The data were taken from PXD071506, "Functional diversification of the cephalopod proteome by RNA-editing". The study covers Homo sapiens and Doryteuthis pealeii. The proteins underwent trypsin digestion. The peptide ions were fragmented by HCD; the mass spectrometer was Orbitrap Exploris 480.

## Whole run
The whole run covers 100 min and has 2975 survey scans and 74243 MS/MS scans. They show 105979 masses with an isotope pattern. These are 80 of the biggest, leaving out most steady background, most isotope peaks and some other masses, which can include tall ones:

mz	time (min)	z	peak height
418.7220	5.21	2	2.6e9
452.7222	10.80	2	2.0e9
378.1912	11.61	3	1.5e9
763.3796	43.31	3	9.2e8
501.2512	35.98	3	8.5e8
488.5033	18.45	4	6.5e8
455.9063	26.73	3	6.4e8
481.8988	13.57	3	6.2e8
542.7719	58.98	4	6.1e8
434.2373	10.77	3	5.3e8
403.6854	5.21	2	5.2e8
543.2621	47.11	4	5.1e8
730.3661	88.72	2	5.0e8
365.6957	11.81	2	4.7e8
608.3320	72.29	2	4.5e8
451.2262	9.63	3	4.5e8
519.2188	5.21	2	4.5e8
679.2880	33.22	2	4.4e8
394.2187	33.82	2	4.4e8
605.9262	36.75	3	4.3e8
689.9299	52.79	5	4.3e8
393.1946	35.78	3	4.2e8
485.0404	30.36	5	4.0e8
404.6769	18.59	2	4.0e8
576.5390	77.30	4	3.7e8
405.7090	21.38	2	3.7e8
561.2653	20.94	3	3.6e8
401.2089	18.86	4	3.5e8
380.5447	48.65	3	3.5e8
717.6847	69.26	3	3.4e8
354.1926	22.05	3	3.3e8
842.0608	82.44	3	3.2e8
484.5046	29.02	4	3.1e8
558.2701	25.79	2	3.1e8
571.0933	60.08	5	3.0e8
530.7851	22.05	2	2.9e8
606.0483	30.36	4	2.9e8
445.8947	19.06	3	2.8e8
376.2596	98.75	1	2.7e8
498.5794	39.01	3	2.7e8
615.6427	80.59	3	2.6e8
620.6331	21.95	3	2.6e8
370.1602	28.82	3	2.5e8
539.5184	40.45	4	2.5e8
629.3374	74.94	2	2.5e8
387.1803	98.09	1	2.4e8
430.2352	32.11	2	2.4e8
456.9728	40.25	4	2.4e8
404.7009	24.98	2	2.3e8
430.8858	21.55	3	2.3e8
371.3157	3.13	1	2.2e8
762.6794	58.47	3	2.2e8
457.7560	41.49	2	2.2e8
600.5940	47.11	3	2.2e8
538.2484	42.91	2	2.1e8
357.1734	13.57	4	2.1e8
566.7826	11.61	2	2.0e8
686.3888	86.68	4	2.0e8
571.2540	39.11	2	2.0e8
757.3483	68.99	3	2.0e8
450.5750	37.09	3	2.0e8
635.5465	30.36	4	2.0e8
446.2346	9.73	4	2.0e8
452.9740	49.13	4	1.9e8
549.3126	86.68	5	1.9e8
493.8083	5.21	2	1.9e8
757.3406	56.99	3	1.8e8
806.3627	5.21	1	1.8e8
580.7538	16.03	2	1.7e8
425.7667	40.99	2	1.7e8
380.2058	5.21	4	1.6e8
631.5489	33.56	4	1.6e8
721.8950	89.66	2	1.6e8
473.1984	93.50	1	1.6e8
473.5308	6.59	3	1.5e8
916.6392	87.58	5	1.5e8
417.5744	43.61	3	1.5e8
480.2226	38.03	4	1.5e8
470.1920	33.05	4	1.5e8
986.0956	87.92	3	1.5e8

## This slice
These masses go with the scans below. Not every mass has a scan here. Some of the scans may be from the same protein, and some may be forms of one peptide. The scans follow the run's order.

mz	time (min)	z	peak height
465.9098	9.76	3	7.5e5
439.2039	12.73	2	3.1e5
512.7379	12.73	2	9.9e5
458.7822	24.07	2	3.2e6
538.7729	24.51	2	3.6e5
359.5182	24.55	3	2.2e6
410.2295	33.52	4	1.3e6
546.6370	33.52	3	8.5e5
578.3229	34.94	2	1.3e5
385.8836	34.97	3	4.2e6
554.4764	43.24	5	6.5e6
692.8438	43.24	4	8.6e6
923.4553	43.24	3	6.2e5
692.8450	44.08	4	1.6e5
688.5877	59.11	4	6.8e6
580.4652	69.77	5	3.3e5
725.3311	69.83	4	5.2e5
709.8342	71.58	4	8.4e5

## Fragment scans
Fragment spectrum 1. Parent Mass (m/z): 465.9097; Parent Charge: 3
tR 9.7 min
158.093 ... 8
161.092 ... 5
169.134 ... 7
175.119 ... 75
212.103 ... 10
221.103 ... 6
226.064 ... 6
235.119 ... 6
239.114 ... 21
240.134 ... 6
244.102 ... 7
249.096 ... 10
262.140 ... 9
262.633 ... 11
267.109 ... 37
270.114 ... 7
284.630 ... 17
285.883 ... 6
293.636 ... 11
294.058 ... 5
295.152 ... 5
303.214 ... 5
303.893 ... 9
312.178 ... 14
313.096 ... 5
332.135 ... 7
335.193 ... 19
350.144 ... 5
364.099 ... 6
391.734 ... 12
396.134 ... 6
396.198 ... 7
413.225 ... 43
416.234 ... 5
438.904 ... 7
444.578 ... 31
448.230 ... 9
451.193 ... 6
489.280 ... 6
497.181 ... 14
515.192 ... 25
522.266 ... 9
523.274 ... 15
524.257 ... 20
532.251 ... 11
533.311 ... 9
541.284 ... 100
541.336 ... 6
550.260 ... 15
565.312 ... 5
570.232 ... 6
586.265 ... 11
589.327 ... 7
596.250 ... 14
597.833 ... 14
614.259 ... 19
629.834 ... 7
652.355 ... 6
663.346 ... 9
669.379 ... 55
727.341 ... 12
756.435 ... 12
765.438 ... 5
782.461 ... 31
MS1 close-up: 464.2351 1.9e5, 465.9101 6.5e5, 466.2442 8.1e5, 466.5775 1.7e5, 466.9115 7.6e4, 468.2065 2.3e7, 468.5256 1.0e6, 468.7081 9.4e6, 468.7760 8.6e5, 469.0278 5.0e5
What each peak is: 175.119 y1 +R | 312.178 y2 +H | 413.225 y3 +T | 541.284 y4 +Q | 669.379 y5 +K | 335.193 y5²⁺ | 782.461 y6 +L | 391.734 y6²⁺ | 565.312 y9²⁺ +M[Oxidation]TV | 629.834 y10²⁺ +E | 267.109 b2 +HE | 515.192 b4 +M[Oxidation]T | 614.259 b5 +V | 727.341 b6 +L | 158.093 y1-NH3 | 295.152 y2-NH3 | 396.198 y3-NH3 | 523.274 y4-H2O | 524.257 y4-NH3 | 262.140 y4-H2O²⁺ | 262.633 y4-NH3²⁺ | 652.355 y5-NH3 | 765.438 y6-NH3 | 533.311 y9-CH4SO²⁺ | 597.833 y10-CH4SO²⁺ | 249.096 b2-H2O | 350.144 b3-CH4SO | 396.134 b3-H2O | 451.193 b4-CH4SO | 497.181 b4-H2O | 550.260 b5-CH4SO | 596.250 b5-H2O | 663.346 b6-CH4SO | 239.114 a2 | 586.265 a5 | 444.578 p-CH4SO³⁺
Peptide candidates:
  HEM[Oxidation]TVLKQTHR	confident
Source protein: Myosin heavy chain V (MyoV, Q9U487, Doryteuthis pealeii)

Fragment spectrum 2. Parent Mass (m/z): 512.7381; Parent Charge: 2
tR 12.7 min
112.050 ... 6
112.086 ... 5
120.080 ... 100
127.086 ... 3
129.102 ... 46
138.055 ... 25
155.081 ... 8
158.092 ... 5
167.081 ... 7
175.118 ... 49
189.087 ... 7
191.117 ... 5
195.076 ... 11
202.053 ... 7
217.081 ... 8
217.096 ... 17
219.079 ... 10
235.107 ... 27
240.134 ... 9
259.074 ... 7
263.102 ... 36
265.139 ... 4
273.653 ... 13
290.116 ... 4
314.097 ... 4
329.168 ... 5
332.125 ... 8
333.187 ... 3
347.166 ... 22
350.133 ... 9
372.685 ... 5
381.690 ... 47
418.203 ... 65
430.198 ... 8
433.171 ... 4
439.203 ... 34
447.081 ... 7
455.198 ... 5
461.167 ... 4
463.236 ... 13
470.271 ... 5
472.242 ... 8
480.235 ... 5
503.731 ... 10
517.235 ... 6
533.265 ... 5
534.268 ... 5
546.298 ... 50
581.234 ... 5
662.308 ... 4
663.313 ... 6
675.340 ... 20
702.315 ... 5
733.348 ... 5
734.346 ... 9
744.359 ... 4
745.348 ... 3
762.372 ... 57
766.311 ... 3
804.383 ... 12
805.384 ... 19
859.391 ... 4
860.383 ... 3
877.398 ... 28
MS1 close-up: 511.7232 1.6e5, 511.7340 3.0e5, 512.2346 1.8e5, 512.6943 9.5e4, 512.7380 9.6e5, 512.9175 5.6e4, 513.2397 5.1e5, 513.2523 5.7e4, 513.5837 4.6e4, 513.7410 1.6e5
What each peak is: 175.118 y1 +R | 347.166 y3 +GD | 418.203 y4 +A | 546.298 y5 +K | 273.653 y5²⁺ | 675.340 y6 +E | 762.372 y7 +S | 381.690 y7²⁺ | 877.398 y8 +D | 439.203 y8²⁺ | 263.102 b2 +FD | 350.133 b3 +S | 158.092 y1-NH3 | 265.139 y5-NH3²⁺ | 329.168 y6-H2O²⁺ | 744.359 y7-H2O | 745.348 y7-NH3 | 372.685 y7-H2O²⁺ | 859.391 y8-H2O | 430.198 y8-H2O²⁺ | 332.125 b3-H2O | 461.167 b4-H2O | 235.107 a2 | 503.731 p-H2O²⁺ | 189.087 SE-CO internal | 217.081 SE internal | 112.086 R-NH3 immonium | 120.080 F immonium
Peptide candidates:
  FDSEKAGDR	confident
Source protein: 26S proteasome regulatory subunit 6A (PSMC3, P17980, Homo sapiens)

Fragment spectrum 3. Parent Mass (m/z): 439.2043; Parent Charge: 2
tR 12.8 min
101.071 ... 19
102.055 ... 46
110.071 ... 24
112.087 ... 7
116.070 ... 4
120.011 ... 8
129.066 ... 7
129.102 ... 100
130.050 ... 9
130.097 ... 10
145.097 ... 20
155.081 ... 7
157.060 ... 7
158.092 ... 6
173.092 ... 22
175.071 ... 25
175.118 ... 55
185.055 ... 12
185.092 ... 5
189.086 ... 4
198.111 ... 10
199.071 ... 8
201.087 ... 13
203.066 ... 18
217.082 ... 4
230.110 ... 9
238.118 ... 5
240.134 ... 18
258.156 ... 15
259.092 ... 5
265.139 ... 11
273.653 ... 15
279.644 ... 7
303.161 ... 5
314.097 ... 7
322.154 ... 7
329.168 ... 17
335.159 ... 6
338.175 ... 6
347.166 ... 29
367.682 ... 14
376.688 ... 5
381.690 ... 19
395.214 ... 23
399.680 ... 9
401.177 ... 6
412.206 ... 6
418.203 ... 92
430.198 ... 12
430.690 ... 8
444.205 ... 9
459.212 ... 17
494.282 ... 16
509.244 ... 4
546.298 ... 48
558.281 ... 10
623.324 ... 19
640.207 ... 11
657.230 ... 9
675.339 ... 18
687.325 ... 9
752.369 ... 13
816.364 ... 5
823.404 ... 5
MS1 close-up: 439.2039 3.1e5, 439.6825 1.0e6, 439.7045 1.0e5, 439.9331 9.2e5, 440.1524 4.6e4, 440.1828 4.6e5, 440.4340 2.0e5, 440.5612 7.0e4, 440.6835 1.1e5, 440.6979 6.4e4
Relative to scan 2, this peptide measures about 147.07 Da lighter. The two peak together, so the shorter may have broken off the longer in the ion source. The peaks in common include that scan's y1, y3, y4, y5, y5²⁺, y6 and y7²⁺. Moved by the same mass: that scan's b3 to 203.066 (b2 here).
What each peak is: 175.118 y1 +R | 347.166 y3 +GD | 418.203 y4 +A | 546.298 y5 +K | 273.653 y5²⁺ | 675.339 y6 +E | 338.175 y6²⁺ | 381.690 y7²⁺ +S | 203.066 b2 +DS | 158.092 y1-NH3 | 401.177 y4-NH3 | 265.139 y5-NH3²⁺ | 329.168 y6-H2O²⁺ | 185.055 b2-H2O | 314.097 b3-H2O | 175.071 a2 | 430.198 p-H2O²⁺ | 430.690 p-NH3²⁺ | 101.071 AG-CO internal | 129.066 AG internal | 189.086 SE-CO internal | 199.071 SE-H2O internal | 217.082 SE internal | 102.055 E immonium | 112.087 R-NH3 immonium
Peptide candidates:
  DSEKAGDR	confident
Source protein: 26S proteasome regulatory subunit 6A (PSMC3, P17980, Homo sapiens)

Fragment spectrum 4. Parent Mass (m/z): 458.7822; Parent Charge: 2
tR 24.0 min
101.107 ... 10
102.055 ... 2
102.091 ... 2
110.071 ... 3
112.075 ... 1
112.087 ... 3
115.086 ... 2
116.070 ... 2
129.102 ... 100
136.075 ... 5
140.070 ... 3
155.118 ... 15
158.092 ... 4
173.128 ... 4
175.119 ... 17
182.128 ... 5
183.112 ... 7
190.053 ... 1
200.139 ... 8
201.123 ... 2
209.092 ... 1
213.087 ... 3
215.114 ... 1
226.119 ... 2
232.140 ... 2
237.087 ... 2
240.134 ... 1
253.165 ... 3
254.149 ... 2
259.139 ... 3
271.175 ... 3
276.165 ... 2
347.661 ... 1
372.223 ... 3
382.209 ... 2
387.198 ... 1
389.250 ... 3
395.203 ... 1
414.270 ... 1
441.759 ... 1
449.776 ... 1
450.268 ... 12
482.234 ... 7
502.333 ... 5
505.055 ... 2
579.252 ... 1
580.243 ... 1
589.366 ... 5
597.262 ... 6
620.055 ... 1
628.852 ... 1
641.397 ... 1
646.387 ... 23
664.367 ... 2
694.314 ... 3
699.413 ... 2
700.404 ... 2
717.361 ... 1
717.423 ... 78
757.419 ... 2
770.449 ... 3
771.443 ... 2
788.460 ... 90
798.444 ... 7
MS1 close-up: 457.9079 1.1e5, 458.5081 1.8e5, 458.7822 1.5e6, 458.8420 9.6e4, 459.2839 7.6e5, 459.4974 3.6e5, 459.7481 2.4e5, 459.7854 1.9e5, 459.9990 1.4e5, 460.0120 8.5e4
What each peak is: 175.119 y1 +R | 276.165 y2 +T | 717.423 y6 | 788.460 y7 +A | 200.139 b2 +KA | 641.397 b6 | 158.092 y1-NH3 | 259.139 y2-NH3 | 387.198 y3-NH3 | 699.413 y6-H2O | 700.404 y6-NH3 | 770.449 y7-H2O | 182.128 b2-H2O | 183.112 b2-NH3 | 101.107 a1 | 449.776 p-H2O²⁺ | 450.268 p-NH3²⁺ | 173.128 TV-CO internal | 201.123 TV internal | 112.087 R-NH3 immonium
Peptide candidates:
  KATVIQTR	fairly confident
Source protein: Myosin heavy chain V (MyoV, Q9U487, Doryteuthis pealeii)

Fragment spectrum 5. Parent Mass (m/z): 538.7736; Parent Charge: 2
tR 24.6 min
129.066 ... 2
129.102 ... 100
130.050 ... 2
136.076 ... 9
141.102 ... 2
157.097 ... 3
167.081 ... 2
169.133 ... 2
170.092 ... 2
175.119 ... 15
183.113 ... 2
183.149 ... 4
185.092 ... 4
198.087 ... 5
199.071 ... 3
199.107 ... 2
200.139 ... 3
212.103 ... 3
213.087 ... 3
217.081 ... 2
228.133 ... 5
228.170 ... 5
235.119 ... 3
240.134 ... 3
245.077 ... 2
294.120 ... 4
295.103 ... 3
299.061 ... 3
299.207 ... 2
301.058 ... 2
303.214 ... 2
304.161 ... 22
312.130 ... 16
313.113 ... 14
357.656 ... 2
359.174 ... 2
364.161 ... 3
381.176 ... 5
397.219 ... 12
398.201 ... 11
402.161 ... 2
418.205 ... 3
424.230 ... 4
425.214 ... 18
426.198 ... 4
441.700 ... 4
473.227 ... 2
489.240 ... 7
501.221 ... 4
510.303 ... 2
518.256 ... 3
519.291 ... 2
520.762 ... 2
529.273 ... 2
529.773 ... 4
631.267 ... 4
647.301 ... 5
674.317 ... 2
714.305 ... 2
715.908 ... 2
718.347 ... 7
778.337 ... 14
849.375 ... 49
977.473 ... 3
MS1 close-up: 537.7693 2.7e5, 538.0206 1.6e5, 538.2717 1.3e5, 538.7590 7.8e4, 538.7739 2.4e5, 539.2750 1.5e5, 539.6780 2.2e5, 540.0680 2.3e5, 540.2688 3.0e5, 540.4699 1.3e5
What each peak is: 175.119 y1 +R | 304.161 y2 +E | 518.256 y4 +VD | 647.301 y5 +E | 778.337 y6 +M | 849.375 y7 +A | 977.473 y8 +K | 489.240 y8²⁺ | 228.170 b2 +VK | 299.207 b3 +A | 402.161 y3-NH3 | 529.773 p-H2O²⁺
Peptide candidates:
  VKAMEVDER	confident
Source protein: 26S proteasome regulatory subunit 6A (PSMC3, P17980, Homo sapiens)

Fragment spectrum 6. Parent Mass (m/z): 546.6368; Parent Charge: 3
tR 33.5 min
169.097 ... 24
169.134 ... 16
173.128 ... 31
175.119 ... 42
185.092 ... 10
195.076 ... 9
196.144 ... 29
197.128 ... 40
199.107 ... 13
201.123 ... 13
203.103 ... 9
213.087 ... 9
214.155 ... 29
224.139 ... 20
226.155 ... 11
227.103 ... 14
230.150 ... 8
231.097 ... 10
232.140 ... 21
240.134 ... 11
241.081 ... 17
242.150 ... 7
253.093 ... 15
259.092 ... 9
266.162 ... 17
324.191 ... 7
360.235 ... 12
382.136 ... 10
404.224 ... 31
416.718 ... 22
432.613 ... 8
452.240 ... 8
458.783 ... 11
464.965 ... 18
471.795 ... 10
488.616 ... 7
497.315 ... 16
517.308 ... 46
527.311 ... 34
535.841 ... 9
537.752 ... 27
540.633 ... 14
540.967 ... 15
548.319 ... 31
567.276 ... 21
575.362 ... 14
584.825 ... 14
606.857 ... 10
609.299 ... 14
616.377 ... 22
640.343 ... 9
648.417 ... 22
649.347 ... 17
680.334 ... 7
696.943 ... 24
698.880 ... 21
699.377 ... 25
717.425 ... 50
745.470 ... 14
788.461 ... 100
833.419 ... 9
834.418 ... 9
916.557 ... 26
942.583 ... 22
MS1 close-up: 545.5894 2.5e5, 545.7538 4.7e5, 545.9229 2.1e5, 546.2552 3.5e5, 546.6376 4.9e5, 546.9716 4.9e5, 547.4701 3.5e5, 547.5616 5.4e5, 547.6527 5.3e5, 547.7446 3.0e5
Compared with scan 4, this peptide measures about 721.34 Da heavier. Shared peaks include scan 4's y1, y6 and y7.
What each peak is: 175.119 y1 +R | 404.224 y3 +QT | 517.308 y4 +I | 616.377 y5 +V | 717.425 y6 +T | 788.461 y7 +A | 916.557 y8 +K | 458.783 y8²⁺ | 527.311 y9²⁺ +H | 584.825 y10²⁺ +D | 649.347 y11²⁺ +E | 698.880 y12²⁺ +V | 242.150 b2 +QL | 640.343 y11-H2O²⁺ | 224.139 b2-H2O | 324.191 b3-NH3 | 567.276 b5-H2O | 833.419 b7-NH3 | 416.718 b7-H2O²⁺ | 452.240 b8-H2O²⁺ | 214.155 a2 | 540.633 p-H2O³⁺ | 540.967 p-NH3³⁺ | 173.128 TV-CO internal | 201.123 TV internal | 253.093 DH internal | 266.162 HK internal | 382.136 EDH internal | 699.377 y12²⁺ M+1 | 834.418 b7-NH3 M+1
Peptide candidates:
  QLVEDHKATVIQTR	confident
Source protein: Myosin heavy chain V (MyoV, Q9U487, Doryteuthis pealeii)

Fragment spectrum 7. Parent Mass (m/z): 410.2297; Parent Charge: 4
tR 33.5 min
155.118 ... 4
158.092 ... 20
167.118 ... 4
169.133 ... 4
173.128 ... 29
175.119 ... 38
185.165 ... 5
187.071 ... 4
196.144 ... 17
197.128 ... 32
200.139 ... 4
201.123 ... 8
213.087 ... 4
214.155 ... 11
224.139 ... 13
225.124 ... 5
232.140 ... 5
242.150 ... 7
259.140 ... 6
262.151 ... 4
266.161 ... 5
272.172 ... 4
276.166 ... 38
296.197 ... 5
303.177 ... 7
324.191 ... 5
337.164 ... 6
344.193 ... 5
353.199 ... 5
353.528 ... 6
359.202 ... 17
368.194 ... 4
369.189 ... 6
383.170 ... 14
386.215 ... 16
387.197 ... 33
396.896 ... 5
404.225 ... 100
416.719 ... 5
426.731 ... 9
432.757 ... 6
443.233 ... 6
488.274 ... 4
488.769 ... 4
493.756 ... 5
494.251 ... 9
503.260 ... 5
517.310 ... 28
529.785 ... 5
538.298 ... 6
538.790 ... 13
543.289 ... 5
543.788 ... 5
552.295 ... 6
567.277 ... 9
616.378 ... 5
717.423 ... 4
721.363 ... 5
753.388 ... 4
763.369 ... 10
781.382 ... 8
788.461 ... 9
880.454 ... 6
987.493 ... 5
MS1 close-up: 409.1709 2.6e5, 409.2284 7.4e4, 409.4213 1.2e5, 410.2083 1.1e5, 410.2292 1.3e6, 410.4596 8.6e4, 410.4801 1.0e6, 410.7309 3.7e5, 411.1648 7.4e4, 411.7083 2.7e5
Same neutral mass as scan 6, at another charge and at about the same time. Recurring here: that scan's b2, y1, y3, y4, y5, y6 and y7.
What each peak is: 175.119 y1 +R | 276.166 y2 +T | 404.225 y3 +Q | 517.310 y4 +I | 616.378 y5 +V | 717.423 y6 +T | 788.461 y7 +A | 242.150 b2 +QL | 158.092 y1-NH3 | 259.140 y2-NH3 | 386.215 y3-H2O | 387.197 y3-NH3 | 224.139 b2-H2O | 225.124 b2-NH3 | 324.191 b3-NH3 | 567.277 b5-H2O | 416.719 b7-H2O²⁺ | 552.295 b10-H2O²⁺ | 214.155 a2 | 173.128 TV-CO internal | 200.139 KA internal | 201.123 TV internal | 266.161 HK internal
Peptide candidates:
  QLVEDHKATVIQTR	confident
Source protein: Myosin heavy chain V (MyoV, Q9U487, Doryteuthis pealeii)

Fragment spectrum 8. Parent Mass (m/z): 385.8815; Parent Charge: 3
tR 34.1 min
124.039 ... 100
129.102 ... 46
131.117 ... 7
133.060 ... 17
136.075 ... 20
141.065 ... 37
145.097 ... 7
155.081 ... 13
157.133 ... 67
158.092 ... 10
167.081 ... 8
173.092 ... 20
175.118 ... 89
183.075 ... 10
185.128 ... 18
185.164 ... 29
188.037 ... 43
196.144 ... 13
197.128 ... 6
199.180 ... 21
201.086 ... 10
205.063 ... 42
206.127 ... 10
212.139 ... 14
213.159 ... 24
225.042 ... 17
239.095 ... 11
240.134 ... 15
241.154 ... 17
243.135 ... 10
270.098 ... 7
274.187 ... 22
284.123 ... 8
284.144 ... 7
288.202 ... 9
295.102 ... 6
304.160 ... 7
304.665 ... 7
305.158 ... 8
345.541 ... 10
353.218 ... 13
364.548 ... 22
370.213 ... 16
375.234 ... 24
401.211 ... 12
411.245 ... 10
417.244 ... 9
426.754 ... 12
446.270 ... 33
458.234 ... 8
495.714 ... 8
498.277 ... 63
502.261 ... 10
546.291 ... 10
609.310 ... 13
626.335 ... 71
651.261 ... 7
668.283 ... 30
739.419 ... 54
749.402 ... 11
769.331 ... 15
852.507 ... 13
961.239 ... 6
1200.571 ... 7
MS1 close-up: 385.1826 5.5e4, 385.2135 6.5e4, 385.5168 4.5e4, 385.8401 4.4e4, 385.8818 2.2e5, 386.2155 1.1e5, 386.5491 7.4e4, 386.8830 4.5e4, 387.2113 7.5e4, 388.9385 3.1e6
What each peak is: 175.118 y1 +R | 274.187 y2 +V | 411.245 y3 +H | 206.127 y3²⁺ | 498.277 y4 +S | 626.335 y5 +Q | 739.419 y6 +L | 370.213 y6²⁺ | 852.507 y7 +L | 426.754 y7²⁺ | 205.063 b2 +GM[Oxidation] | 158.092 y1-NH3 | 609.310 y5-NH3 | 304.665 y5-H2O²⁺ | 305.158 y5-NH3²⁺ | 141.065 b2-CH4SO | 240.134 b3-CH4SO | 353.218 b4-CH4SO | 364.548 p-CH4SO³⁺
Peptide candidates:
  GM[Oxidation]VLLQSHVR	confident
Source protein: Myosin heavy chain V (MyoV, Q9U487, Doryteuthis pealeii)

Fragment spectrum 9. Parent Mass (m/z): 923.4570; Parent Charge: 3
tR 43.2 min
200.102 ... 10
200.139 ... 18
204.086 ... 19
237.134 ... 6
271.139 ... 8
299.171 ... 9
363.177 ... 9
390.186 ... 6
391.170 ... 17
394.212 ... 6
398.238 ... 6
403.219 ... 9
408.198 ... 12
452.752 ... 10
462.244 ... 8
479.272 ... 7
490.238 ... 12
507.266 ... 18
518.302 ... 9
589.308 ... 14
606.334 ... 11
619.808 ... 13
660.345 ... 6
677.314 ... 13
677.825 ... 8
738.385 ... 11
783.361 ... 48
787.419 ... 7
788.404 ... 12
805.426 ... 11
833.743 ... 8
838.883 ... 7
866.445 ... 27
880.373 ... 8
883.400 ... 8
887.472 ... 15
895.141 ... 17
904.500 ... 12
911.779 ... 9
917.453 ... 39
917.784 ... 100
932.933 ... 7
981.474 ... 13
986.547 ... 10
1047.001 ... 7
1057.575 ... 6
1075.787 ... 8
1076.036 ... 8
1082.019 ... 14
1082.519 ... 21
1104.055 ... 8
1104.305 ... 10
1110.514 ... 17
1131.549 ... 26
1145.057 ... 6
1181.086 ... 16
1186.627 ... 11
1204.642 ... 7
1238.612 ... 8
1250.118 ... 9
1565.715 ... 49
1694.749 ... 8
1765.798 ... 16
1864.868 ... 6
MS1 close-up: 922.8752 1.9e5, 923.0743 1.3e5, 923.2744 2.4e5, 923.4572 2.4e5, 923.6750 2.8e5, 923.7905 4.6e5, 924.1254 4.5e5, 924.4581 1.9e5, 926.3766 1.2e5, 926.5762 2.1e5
What each peak is: 518.302 y5 | 738.385 y7 +GY | 866.445 y8 +Q | 981.474 y9 +D | 1110.514 y10 +E | 1238.612 y11 +K | 619.808 y11²⁺ | 1565.715 y14 +PDD | 783.361 y14²⁺ | 1694.749 y15 +E | 1765.798 y16 +A | 883.400 y16²⁺ | 1864.868 y17 +V | 932.933 y17²⁺ | 1082.019 y20²⁺ +AQV | 1131.549 y21²⁺ +V | 1181.086 y22²⁺ +V | 200.102 b2 +QA | 271.139 b3 +A | 408.198 b4 +H | 507.266 b5 +V | 606.334 b6 +V | 805.426 b8 +AQ | 403.219 b8²⁺ | 904.500 b9 +V | 452.752 b9²⁺ | 838.883 y15-H2O²⁺ | 390.186 b4-H2O | 391.170 b4-NH3 | 490.238 b5-NH3 | 589.308 b6-NH3 | 660.345 b7-NH3 | 787.419 b8-H2O | 788.404 b8-NH3 | 394.212 b8-H2O²⁺ | 887.472 b9-NH3 | 986.547 b10-NH3 | 1057.575 b11-NH3 | 1186.627 b12-NH3 | 479.272 a5 | 917.453 p-H2O³⁺ | 917.784 p-NH3³⁺ | 237.134 HV internal | 299.171 VAQ internal | 398.238 VVAQ internal | 1082.519 y20²⁺ M+1
Peptide candidates:
  QAAHVVAQVVAEPDDKEDQGYGTGKR	confident
Source protein: Myosin heavy chain V (MyoV, Q9U487, Doryteuthis pealeii)

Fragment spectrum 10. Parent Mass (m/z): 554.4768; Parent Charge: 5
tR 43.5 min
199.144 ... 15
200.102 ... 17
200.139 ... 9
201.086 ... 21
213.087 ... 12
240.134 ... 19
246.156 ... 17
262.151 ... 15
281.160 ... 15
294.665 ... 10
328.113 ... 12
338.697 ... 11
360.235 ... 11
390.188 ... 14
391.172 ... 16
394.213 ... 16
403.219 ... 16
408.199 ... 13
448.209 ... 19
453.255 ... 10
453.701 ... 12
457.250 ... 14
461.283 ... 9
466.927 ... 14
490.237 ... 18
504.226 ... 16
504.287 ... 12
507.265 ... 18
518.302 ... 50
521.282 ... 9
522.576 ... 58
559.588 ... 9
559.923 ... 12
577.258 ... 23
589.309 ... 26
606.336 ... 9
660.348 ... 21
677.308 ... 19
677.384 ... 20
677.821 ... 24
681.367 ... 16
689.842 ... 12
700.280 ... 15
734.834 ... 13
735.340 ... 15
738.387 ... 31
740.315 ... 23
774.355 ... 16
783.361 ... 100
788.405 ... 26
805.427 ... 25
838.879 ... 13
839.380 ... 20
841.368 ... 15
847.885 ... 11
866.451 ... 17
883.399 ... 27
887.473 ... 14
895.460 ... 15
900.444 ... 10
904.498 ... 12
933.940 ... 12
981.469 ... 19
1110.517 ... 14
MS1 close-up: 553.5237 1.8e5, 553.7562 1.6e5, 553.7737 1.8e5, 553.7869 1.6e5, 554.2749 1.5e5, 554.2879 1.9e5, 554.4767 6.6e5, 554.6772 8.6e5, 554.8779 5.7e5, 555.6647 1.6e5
The same neutral mass as scan 9, in a different charge state and at about the same time. Shared peaks include that scan's b9, y5, y7, y8, y9, y10, y14²⁺ and y16²⁺.
What each peak is: 360.235 y3 +GKR | 461.283 y4 +T | 518.302 y5 +G | 681.367 y6 +Y | 738.387 y7 +G | 866.451 y8 +Q | 981.469 y9 +D | 1110.517 y10 +E | 734.834 y13²⁺ +DDK | 783.361 y14²⁺ +P | 522.576 y14³⁺ | 847.885 y15²⁺ +E | 883.399 y16²⁺ +A | 200.102 b2 +QA | 408.199 b4 +AH | 507.265 b5 +V | 606.336 b6 +V | 805.427 b8 +AQ | 403.219 b8²⁺ | 904.498 b9 +V | 774.355 y14-H2O²⁺ | 838.879 y15-H2O²⁺ | 390.188 b4-H2O | 391.172 b4-NH3 | 490.237 b5-NH3 | 589.309 b6-NH3 | 294.665 b6-H2O²⁺ | 660.348 b7-NH3 | 788.405 b8-NH3 | 394.213 b8-H2O²⁺ | 887.473 b9-NH3 | 199.144 VV internal | 201.086 AE internal | 213.087 PD internal | 328.113 PDD internal | 700.280 PDDKED internal | 735.340 y13²⁺ M+1 | 839.380 y15-H2O²⁺ M+1
Peptide candidates:
  QAAHVVAQVVAEPDDKEDQGYGTGKR	confident
Source protein: Myosin heavy chain V (MyoV, Q9U487, Doryteuthis pealeii)

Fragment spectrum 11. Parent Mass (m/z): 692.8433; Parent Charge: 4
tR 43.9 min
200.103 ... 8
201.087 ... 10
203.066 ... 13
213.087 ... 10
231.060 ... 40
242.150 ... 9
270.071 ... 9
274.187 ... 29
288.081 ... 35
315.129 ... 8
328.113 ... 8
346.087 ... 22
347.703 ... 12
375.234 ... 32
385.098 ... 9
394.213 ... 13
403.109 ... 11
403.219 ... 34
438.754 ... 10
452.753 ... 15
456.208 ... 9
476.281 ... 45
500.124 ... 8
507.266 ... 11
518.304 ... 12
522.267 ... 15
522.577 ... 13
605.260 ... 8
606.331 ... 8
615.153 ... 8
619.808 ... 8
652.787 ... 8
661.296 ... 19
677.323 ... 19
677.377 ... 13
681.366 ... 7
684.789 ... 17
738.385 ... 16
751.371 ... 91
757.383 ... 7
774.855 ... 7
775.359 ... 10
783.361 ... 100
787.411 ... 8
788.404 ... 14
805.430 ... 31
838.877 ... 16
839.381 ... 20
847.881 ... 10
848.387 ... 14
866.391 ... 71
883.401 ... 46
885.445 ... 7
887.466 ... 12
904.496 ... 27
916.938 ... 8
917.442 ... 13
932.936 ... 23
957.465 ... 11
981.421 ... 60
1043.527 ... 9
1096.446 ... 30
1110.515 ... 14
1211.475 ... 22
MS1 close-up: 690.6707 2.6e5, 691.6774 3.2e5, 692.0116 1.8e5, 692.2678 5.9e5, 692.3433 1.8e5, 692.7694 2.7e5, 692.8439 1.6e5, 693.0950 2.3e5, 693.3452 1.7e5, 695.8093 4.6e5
Same neutral mass as scan 10, in a different charge state and at about the same time. The peaks in common include scan 10's y5, y6, y7, y10, y14²⁺, y14³⁺, y15²⁺ and y16²⁺.
What each peak is: 518.304 y5 | 681.366 y6 +Y | 738.385 y7 +G | 1110.515 y10 +EDQ | 619.808 y11²⁺ +K | 677.323 y12²⁺ +D | 783.361 y14²⁺ +PD | 522.577 y14³⁺ | 847.881 y15²⁺ +E | 883.401 y16²⁺ +A | 932.936 y17²⁺ +V | 200.103 b2 +QA | 507.266 b5 +AHV | 606.331 b6 +V | 677.377 b7 +A | 805.430 b8 +Q | 403.219 b8²⁺ | 904.496 b9 +V | 452.753 b9²⁺ | 774.855 y14-NH3²⁺ | 838.877 y15-H2O²⁺ | 787.411 b8-H2O | 788.404 b8-NH3 | 394.213 b8-H2O²⁺ | 887.466 b9-NH3 | 885.445 b17-H2O²⁺ | 201.087 AE internal | 203.066 DD-CO internal | 213.087 PD internal | 231.060 DD internal | 328.113 PDD internal | 456.208 PDDK internal | 775.359 y14-NH3²⁺ M+1 | 839.381 y15-H2O²⁺ M+1 | 848.387 y15²⁺ M+1
Peptide candidates:
  QAAHVVAQVVAEPDDKEDQGYGTGKR	confident
Source protein: Myosin heavy chain V (MyoV, Q9U487, Doryteuthis pealeii)

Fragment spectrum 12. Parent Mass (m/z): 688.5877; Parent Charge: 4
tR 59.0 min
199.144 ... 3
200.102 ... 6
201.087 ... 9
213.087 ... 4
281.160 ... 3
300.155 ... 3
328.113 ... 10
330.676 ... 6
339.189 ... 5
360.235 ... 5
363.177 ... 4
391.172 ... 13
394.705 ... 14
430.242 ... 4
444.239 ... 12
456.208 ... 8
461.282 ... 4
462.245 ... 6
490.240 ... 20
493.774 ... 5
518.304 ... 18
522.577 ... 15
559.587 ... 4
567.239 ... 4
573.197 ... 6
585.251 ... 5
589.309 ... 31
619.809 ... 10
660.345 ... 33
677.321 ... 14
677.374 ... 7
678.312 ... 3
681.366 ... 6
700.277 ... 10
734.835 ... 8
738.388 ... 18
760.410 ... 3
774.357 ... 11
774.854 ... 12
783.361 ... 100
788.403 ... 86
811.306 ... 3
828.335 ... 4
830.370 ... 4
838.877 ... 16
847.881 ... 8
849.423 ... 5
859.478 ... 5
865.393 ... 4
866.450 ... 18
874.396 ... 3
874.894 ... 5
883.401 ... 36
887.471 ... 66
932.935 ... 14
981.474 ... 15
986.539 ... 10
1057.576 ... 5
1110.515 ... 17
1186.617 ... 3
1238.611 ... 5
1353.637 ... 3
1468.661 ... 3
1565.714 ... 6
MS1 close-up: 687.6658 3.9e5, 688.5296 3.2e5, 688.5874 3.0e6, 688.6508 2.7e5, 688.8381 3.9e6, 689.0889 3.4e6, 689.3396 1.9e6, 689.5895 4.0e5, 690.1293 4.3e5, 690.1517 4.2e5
Relative to scan 11, the neutral mass is about 17.02 Da lighter. Recurring here: scan 11's y10, y11²⁺, y12²⁺, y14²⁺, y14³⁺, y15²⁺, y16²⁺ and y17²⁺. Moved by the same mass, divided by the ion's charge: scan 11's b5 to 490.240, b6 to 589.309, b7 to 660.345, b8 to 788.403, b8²⁺ to 394.705.
What each peak is: 360.235 y3 +GKR | 461.282 y4 +T | 518.304 y5 +G | 681.366 y6 +Y | 738.388 y7 +G | 866.450 y8 +Q | 981.474 y9 +D | 1110.515 y10 +E | 1238.611 y11 +K | 619.809 y11²⁺ | 1353.637 y12 +D | 677.321 y12²⁺ | 1468.661 y13 +D | 734.835 y13²⁺ | 1565.714 y14 +P | 783.361 y14²⁺ | 522.577 y14³⁺ | 847.881 y15²⁺ +E | 883.401 y16²⁺ +A | 932.935 y17²⁺ +V | 391.172 b4 | 490.240 b5 +V | 589.309 b6 +V | 660.345 b7 +A | 330.676 b7²⁺ | 788.403 b8 +Q | 394.705 b8²⁺ | 887.471 b9 +V | 444.239 b9²⁺ | 986.539 b10 +V | 493.774 b10²⁺ | 1057.576 b11 +A | 1186.617 b12 +E | 849.423 y8-NH3 | 774.357 y14-H2O²⁺ | 774.854 y14-NH3²⁺ | 838.877 y15-H2O²⁺ | 874.396 y16-H2O²⁺ | 874.894 y16-NH3²⁺ | 363.177 a4 | 462.245 a5 | 760.410 a8 | 859.478 a9 | 199.144 VV internal | 200.102 AQ internal | 201.087 AE internal | 213.087 PD internal | 300.155 VAE internal | 328.113 PDD internal | 456.208 PDDK internal | 585.251 PDDKE internal | 700.277 PDDKED internal
Peptide candidates:
  [Gln->pyro-Glu]-QAAHVVAQVVAEPDDKEDQGYGTGKR	confident
Source protein: Myosin heavy chain V (MyoV, Q9U487, Doryteuthis pealeii)

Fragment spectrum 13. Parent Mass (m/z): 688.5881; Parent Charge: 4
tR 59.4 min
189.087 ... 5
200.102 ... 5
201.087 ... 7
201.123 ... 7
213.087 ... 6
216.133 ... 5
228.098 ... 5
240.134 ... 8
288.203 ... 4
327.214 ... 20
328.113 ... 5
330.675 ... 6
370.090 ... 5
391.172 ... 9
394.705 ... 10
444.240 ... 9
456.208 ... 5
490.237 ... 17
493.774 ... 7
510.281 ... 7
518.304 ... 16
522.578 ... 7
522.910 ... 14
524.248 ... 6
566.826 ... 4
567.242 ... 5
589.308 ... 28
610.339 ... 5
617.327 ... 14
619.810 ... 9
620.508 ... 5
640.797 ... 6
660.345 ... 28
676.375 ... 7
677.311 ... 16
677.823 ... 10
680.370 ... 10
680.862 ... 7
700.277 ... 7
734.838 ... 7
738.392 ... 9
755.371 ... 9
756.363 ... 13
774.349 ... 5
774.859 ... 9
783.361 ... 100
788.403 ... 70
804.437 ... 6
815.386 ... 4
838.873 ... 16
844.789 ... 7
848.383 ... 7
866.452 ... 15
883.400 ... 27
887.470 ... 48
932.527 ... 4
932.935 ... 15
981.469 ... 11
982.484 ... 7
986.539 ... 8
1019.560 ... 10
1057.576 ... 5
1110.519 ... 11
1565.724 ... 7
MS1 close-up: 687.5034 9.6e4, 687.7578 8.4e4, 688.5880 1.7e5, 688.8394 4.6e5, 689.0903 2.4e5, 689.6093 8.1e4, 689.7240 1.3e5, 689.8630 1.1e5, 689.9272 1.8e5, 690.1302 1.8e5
Same precursor as scan 12 and at about the same time. Recurring here: that scan's y10, y11²⁺, y13²⁺, y14, y14²⁺, y14³⁺, y16²⁺ and y17²⁺.
What each peak is: 518.304 y5 | 738.392 y7 +GY | 866.452 y8 +Q | 981.469 y9 +D | 1110.519 y10 +E | 619.810 y11²⁺ +K | 734.838 y13²⁺ +DD | 1565.724 y14 +P | 783.361 y14²⁺ | 522.578 y14³⁺ | 883.400 y16²⁺ +AE | 932.935 y17²⁺ +V | 391.172 b4 | 490.237 b5 +V | 589.308 b6 +V | 660.345 b7 +A | 330.675 b7²⁺ | 788.403 b8 +Q | 394.705 b8²⁺ | 887.470 b9 +V | 444.240 b9²⁺ | 986.539 b10 +V | 493.774 b10²⁺ | 1057.576 b11 +A | 774.349 y14-H2O²⁺ | 838.873 y15-H2O²⁺ | 200.102 AQ internal | 201.087 AE internal | 213.087 PD internal | 328.113 PDD internal | 456.208 PDDK internal | 700.277 PDDKED internal
Peptide candidates:
  [Gln->pyro-Glu]-QAAHVVAQVVAEPDDKEDQGYGTGKR	confident
Source protein: Myosin heavy chain V (MyoV, Q9U487, Doryteuthis pealeii)

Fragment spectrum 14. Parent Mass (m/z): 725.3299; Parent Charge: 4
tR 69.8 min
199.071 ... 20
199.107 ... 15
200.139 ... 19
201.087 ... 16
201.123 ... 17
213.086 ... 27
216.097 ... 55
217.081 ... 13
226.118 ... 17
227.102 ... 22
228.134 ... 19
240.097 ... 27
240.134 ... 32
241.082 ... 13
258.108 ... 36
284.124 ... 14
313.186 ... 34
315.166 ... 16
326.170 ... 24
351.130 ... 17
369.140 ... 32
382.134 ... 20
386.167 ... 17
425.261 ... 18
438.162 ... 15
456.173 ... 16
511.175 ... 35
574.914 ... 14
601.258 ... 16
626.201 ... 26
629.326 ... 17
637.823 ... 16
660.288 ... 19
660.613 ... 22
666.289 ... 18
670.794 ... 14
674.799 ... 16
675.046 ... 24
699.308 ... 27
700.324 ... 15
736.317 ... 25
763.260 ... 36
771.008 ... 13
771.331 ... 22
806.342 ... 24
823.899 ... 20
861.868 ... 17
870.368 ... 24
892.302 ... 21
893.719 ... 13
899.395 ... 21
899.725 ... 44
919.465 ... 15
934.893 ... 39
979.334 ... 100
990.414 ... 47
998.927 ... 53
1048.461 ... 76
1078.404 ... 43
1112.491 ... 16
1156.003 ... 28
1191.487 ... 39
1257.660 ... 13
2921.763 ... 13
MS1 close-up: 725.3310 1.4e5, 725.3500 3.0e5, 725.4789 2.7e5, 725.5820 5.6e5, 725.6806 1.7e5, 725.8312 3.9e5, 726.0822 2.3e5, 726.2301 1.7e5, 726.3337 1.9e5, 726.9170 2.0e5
What each peak is: 199.071 y2²⁺ +C[Cysteinyl]R | 511.175 y3 +N | 626.201 y4 +D | 763.260 y5 +H | 382.134 y5²⁺ | 892.302 y6 +E | 979.334 y7 +S | 1078.404 y8 +V | 1191.487 y9 +L | 660.288 y10²⁺ +K | 806.342 y12²⁺ +YE | 870.368 y13²⁺ +Q | 934.893 y14²⁺ +E | 998.927 y15²⁺ +Q | 666.289 y15³⁺ | 1048.461 y16²⁺ +V | 699.308 y16³⁺ | 1112.491 y17²⁺ +Q | 1156.003 y18²⁺ +S | 771.008 y18³⁺ | 313.186 b3 +AIQ | 861.868 y13-NH3²⁺ | 990.414 y15-NH3²⁺ | 200.139 QV-CO internal | 216.097 QS internal | 217.081 SE internal | 228.134 QV internal | 240.097 QE-H2O internal | 258.108 QE internal | 315.166 SQV internal | 386.167 QEQ internal
Peptide candidates:
  AIQSSTSQVQEQYEKLVSEHDNC[Cysteinyl]R	fairly confident
Source protein: Myosin heavy chain V (MyoV, Q9U487, Doryteuthis pealeii)

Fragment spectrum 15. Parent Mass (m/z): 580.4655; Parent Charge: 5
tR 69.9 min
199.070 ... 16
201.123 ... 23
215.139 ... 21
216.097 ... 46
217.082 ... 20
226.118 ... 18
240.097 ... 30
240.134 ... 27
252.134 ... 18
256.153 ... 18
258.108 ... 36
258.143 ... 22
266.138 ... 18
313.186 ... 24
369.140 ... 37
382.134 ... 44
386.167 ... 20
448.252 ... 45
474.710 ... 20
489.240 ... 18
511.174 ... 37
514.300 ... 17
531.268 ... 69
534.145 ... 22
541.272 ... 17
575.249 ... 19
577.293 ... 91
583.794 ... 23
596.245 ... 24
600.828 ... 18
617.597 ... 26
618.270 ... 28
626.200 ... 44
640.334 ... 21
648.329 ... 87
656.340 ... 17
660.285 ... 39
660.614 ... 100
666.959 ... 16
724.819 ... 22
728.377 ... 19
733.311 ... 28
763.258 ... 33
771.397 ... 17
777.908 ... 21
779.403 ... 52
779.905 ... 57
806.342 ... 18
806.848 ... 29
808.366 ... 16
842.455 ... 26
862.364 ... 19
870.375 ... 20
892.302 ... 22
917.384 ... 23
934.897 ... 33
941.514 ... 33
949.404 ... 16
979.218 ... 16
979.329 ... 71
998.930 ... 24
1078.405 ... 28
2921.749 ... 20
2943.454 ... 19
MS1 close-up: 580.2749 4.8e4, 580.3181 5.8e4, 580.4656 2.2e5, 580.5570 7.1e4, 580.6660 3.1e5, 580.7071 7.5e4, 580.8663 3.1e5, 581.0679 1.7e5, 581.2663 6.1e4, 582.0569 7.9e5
Same neutral mass as scan 14, at another charge and at about the same time. The peaks in common include that scan's y5²⁺, y6, y7, y8, y12²⁺, y13²⁺, y14²⁺ and y15²⁺.
What each peak is: 199.070 y2²⁺ +C[Cysteinyl]R | 511.174 y3 +N | 626.200 y4 +D | 763.258 y5 +H | 382.134 y5²⁺ | 892.302 y6 +E | 979.329 y7 +S | 1078.405 y8 +V | 596.245 y9²⁺ +L | 724.819 y11²⁺ +EK | 806.342 y12²⁺ +Y | 870.375 y13²⁺ +Q | 934.897 y14²⁺ +E | 998.930 y15²⁺ +Q | 313.186 b3 +AIQ | 386.167 QEQ internal | 806.848 y12²⁺ M+1
Peptide candidates:
  AIQSSTSQVQEQYEKLVSEHDNC[Cysteinyl]R	fairly confident
Source protein: Myosin heavy chain V (MyoV, Q9U487, Doryteuthis pealeii)

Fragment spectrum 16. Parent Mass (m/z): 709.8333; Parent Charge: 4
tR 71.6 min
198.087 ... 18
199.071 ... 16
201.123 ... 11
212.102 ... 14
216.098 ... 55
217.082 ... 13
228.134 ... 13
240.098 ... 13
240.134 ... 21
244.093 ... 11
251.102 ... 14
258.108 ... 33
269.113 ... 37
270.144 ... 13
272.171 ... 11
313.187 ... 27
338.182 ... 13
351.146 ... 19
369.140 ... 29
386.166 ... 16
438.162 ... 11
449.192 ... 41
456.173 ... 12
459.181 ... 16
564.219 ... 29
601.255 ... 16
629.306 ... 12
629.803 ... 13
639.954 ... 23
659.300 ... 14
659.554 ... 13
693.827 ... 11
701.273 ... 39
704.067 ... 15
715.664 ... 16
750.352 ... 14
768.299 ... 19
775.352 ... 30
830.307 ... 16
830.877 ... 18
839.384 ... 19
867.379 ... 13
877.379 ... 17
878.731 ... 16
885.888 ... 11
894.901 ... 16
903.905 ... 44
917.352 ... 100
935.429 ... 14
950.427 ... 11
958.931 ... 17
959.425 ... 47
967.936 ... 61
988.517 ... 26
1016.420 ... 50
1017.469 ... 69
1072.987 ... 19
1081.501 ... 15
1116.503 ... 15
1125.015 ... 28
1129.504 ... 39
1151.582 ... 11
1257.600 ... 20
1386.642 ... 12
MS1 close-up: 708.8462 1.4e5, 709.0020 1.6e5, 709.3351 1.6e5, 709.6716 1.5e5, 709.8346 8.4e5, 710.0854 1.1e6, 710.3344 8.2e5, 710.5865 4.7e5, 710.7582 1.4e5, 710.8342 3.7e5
Relative to scan 14, this peptide measures about 61.99 Da lighter. Shared peaks include scan 14's b3. Moved by the same mass, divided by the ion's charge: scan 14's y3 to 449.192, y4 to 564.219, y5 to 701.273, y5²⁺ to 351.146, y7 to 917.352.
What each peak is: 449.192 y3 +NC[Carbamidomethyl]R | 564.219 y4 +D | 701.273 y5 +H | 351.146 y5²⁺ | 917.352 y7 +SE | 459.181 y7²⁺ | 1016.420 y8 +V | 1129.504 y9 +L | 1257.600 y10 +K | 629.306 y10²⁺ | 1386.642 y11 +E | 693.827 y11²⁺ | 775.352 y12²⁺ +Y | 839.384 y13²⁺ +Q | 903.905 y14²⁺ +E | 967.936 y15²⁺ +Q | 1017.469 y16²⁺ +V | 1081.501 y17²⁺ +Q | 1125.015 y18²⁺ +S | 750.352 y18³⁺ | 313.187 b3 +AIQ | 830.877 y13-NH3²⁺ | 894.901 y14-H2O²⁺ | 958.931 y15-H2O²⁺ | 959.425 y15-NH3²⁺ | 1072.987 y17-NH3²⁺ | 1116.503 y18-NH3²⁺ | 198.087 QS-H2O internal | 199.071 SE-H2O internal | 216.098 QS internal | 217.082 SE internal | 228.134 QV internal | 240.098 QE-H2O internal | 258.108 QE internal | 386.166 QEQ internal | 629.803 y10²⁺ M+1
Peptide candidates:
  AIQSSTSQVQEQYEKLVSEHDNC[Carbamidomethyl]R	confident
Source protein: Myosin heavy chain V (MyoV, Q9U487, Doryteuthis pealeii)

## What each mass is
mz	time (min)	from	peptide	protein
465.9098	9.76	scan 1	HEM[Oxidation]TVLKQTHR	MyoV
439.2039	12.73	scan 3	DSEKAGDR	PSMC3
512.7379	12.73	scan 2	FDSEKAGDR	PSMC3
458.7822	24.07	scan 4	KATVIQTR	MyoV
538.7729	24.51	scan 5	VKAMEVDER	PSMC3
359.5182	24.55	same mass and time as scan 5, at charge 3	VKAMEVDER	PSMC3
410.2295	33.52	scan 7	QLVEDHKATVIQTR	MyoV
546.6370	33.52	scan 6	QLVEDHKATVIQTR	MyoV
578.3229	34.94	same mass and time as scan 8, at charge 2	GM[Oxidation]VLLQSHVR	MyoV
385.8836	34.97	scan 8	GM[Oxidation]VLLQSHVR	MyoV
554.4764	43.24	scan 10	QAAHVVAQVVAEPDDKEDQGYGTGKR	MyoV
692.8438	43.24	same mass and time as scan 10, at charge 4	QAAHVVAQVVAEPDDKEDQGYGTGKR	MyoV
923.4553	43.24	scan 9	QAAHVVAQVVAEPDDKEDQGYGTGKR	MyoV
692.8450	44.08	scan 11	QAAHVVAQVVAEPDDKEDQGYGTGKR	MyoV
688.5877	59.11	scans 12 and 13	[Gln->pyro-Glu]-QAAHVVAQVVAEPDDKEDQGYGTGKR	MyoV
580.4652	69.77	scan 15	AIQSSTSQVQEQYEKLVSEHDNC[Cysteinyl]R	MyoV
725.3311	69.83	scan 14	AIQSSTSQVQEQYEKLVSEHDNC[Cysteinyl]R	MyoV
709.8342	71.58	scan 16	AIQSSTSQVQEQYEKLVSEHDNC[Carbamidomethyl]R	MyoV

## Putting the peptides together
- Scans 1, 4, 6, 7, 8, 9, 10, 11, 12, 13, 14, 15 and 16: 6 peptides of Myosin heavy chain V (MyoV, Q9U487, Doryteuthis pealeii). These scans cover residues 848-861, 877-886, 937-960, 1078-1088 and 1120-1145 of its 1849 residues.
- Scans 2, 3 and 5: 3 peptides of 26S proteasome regulatory subunit 6A (PSMC3, P17980, Homo sapiens). These scans cover residues 172-180 and 296-304 of its 439 residues.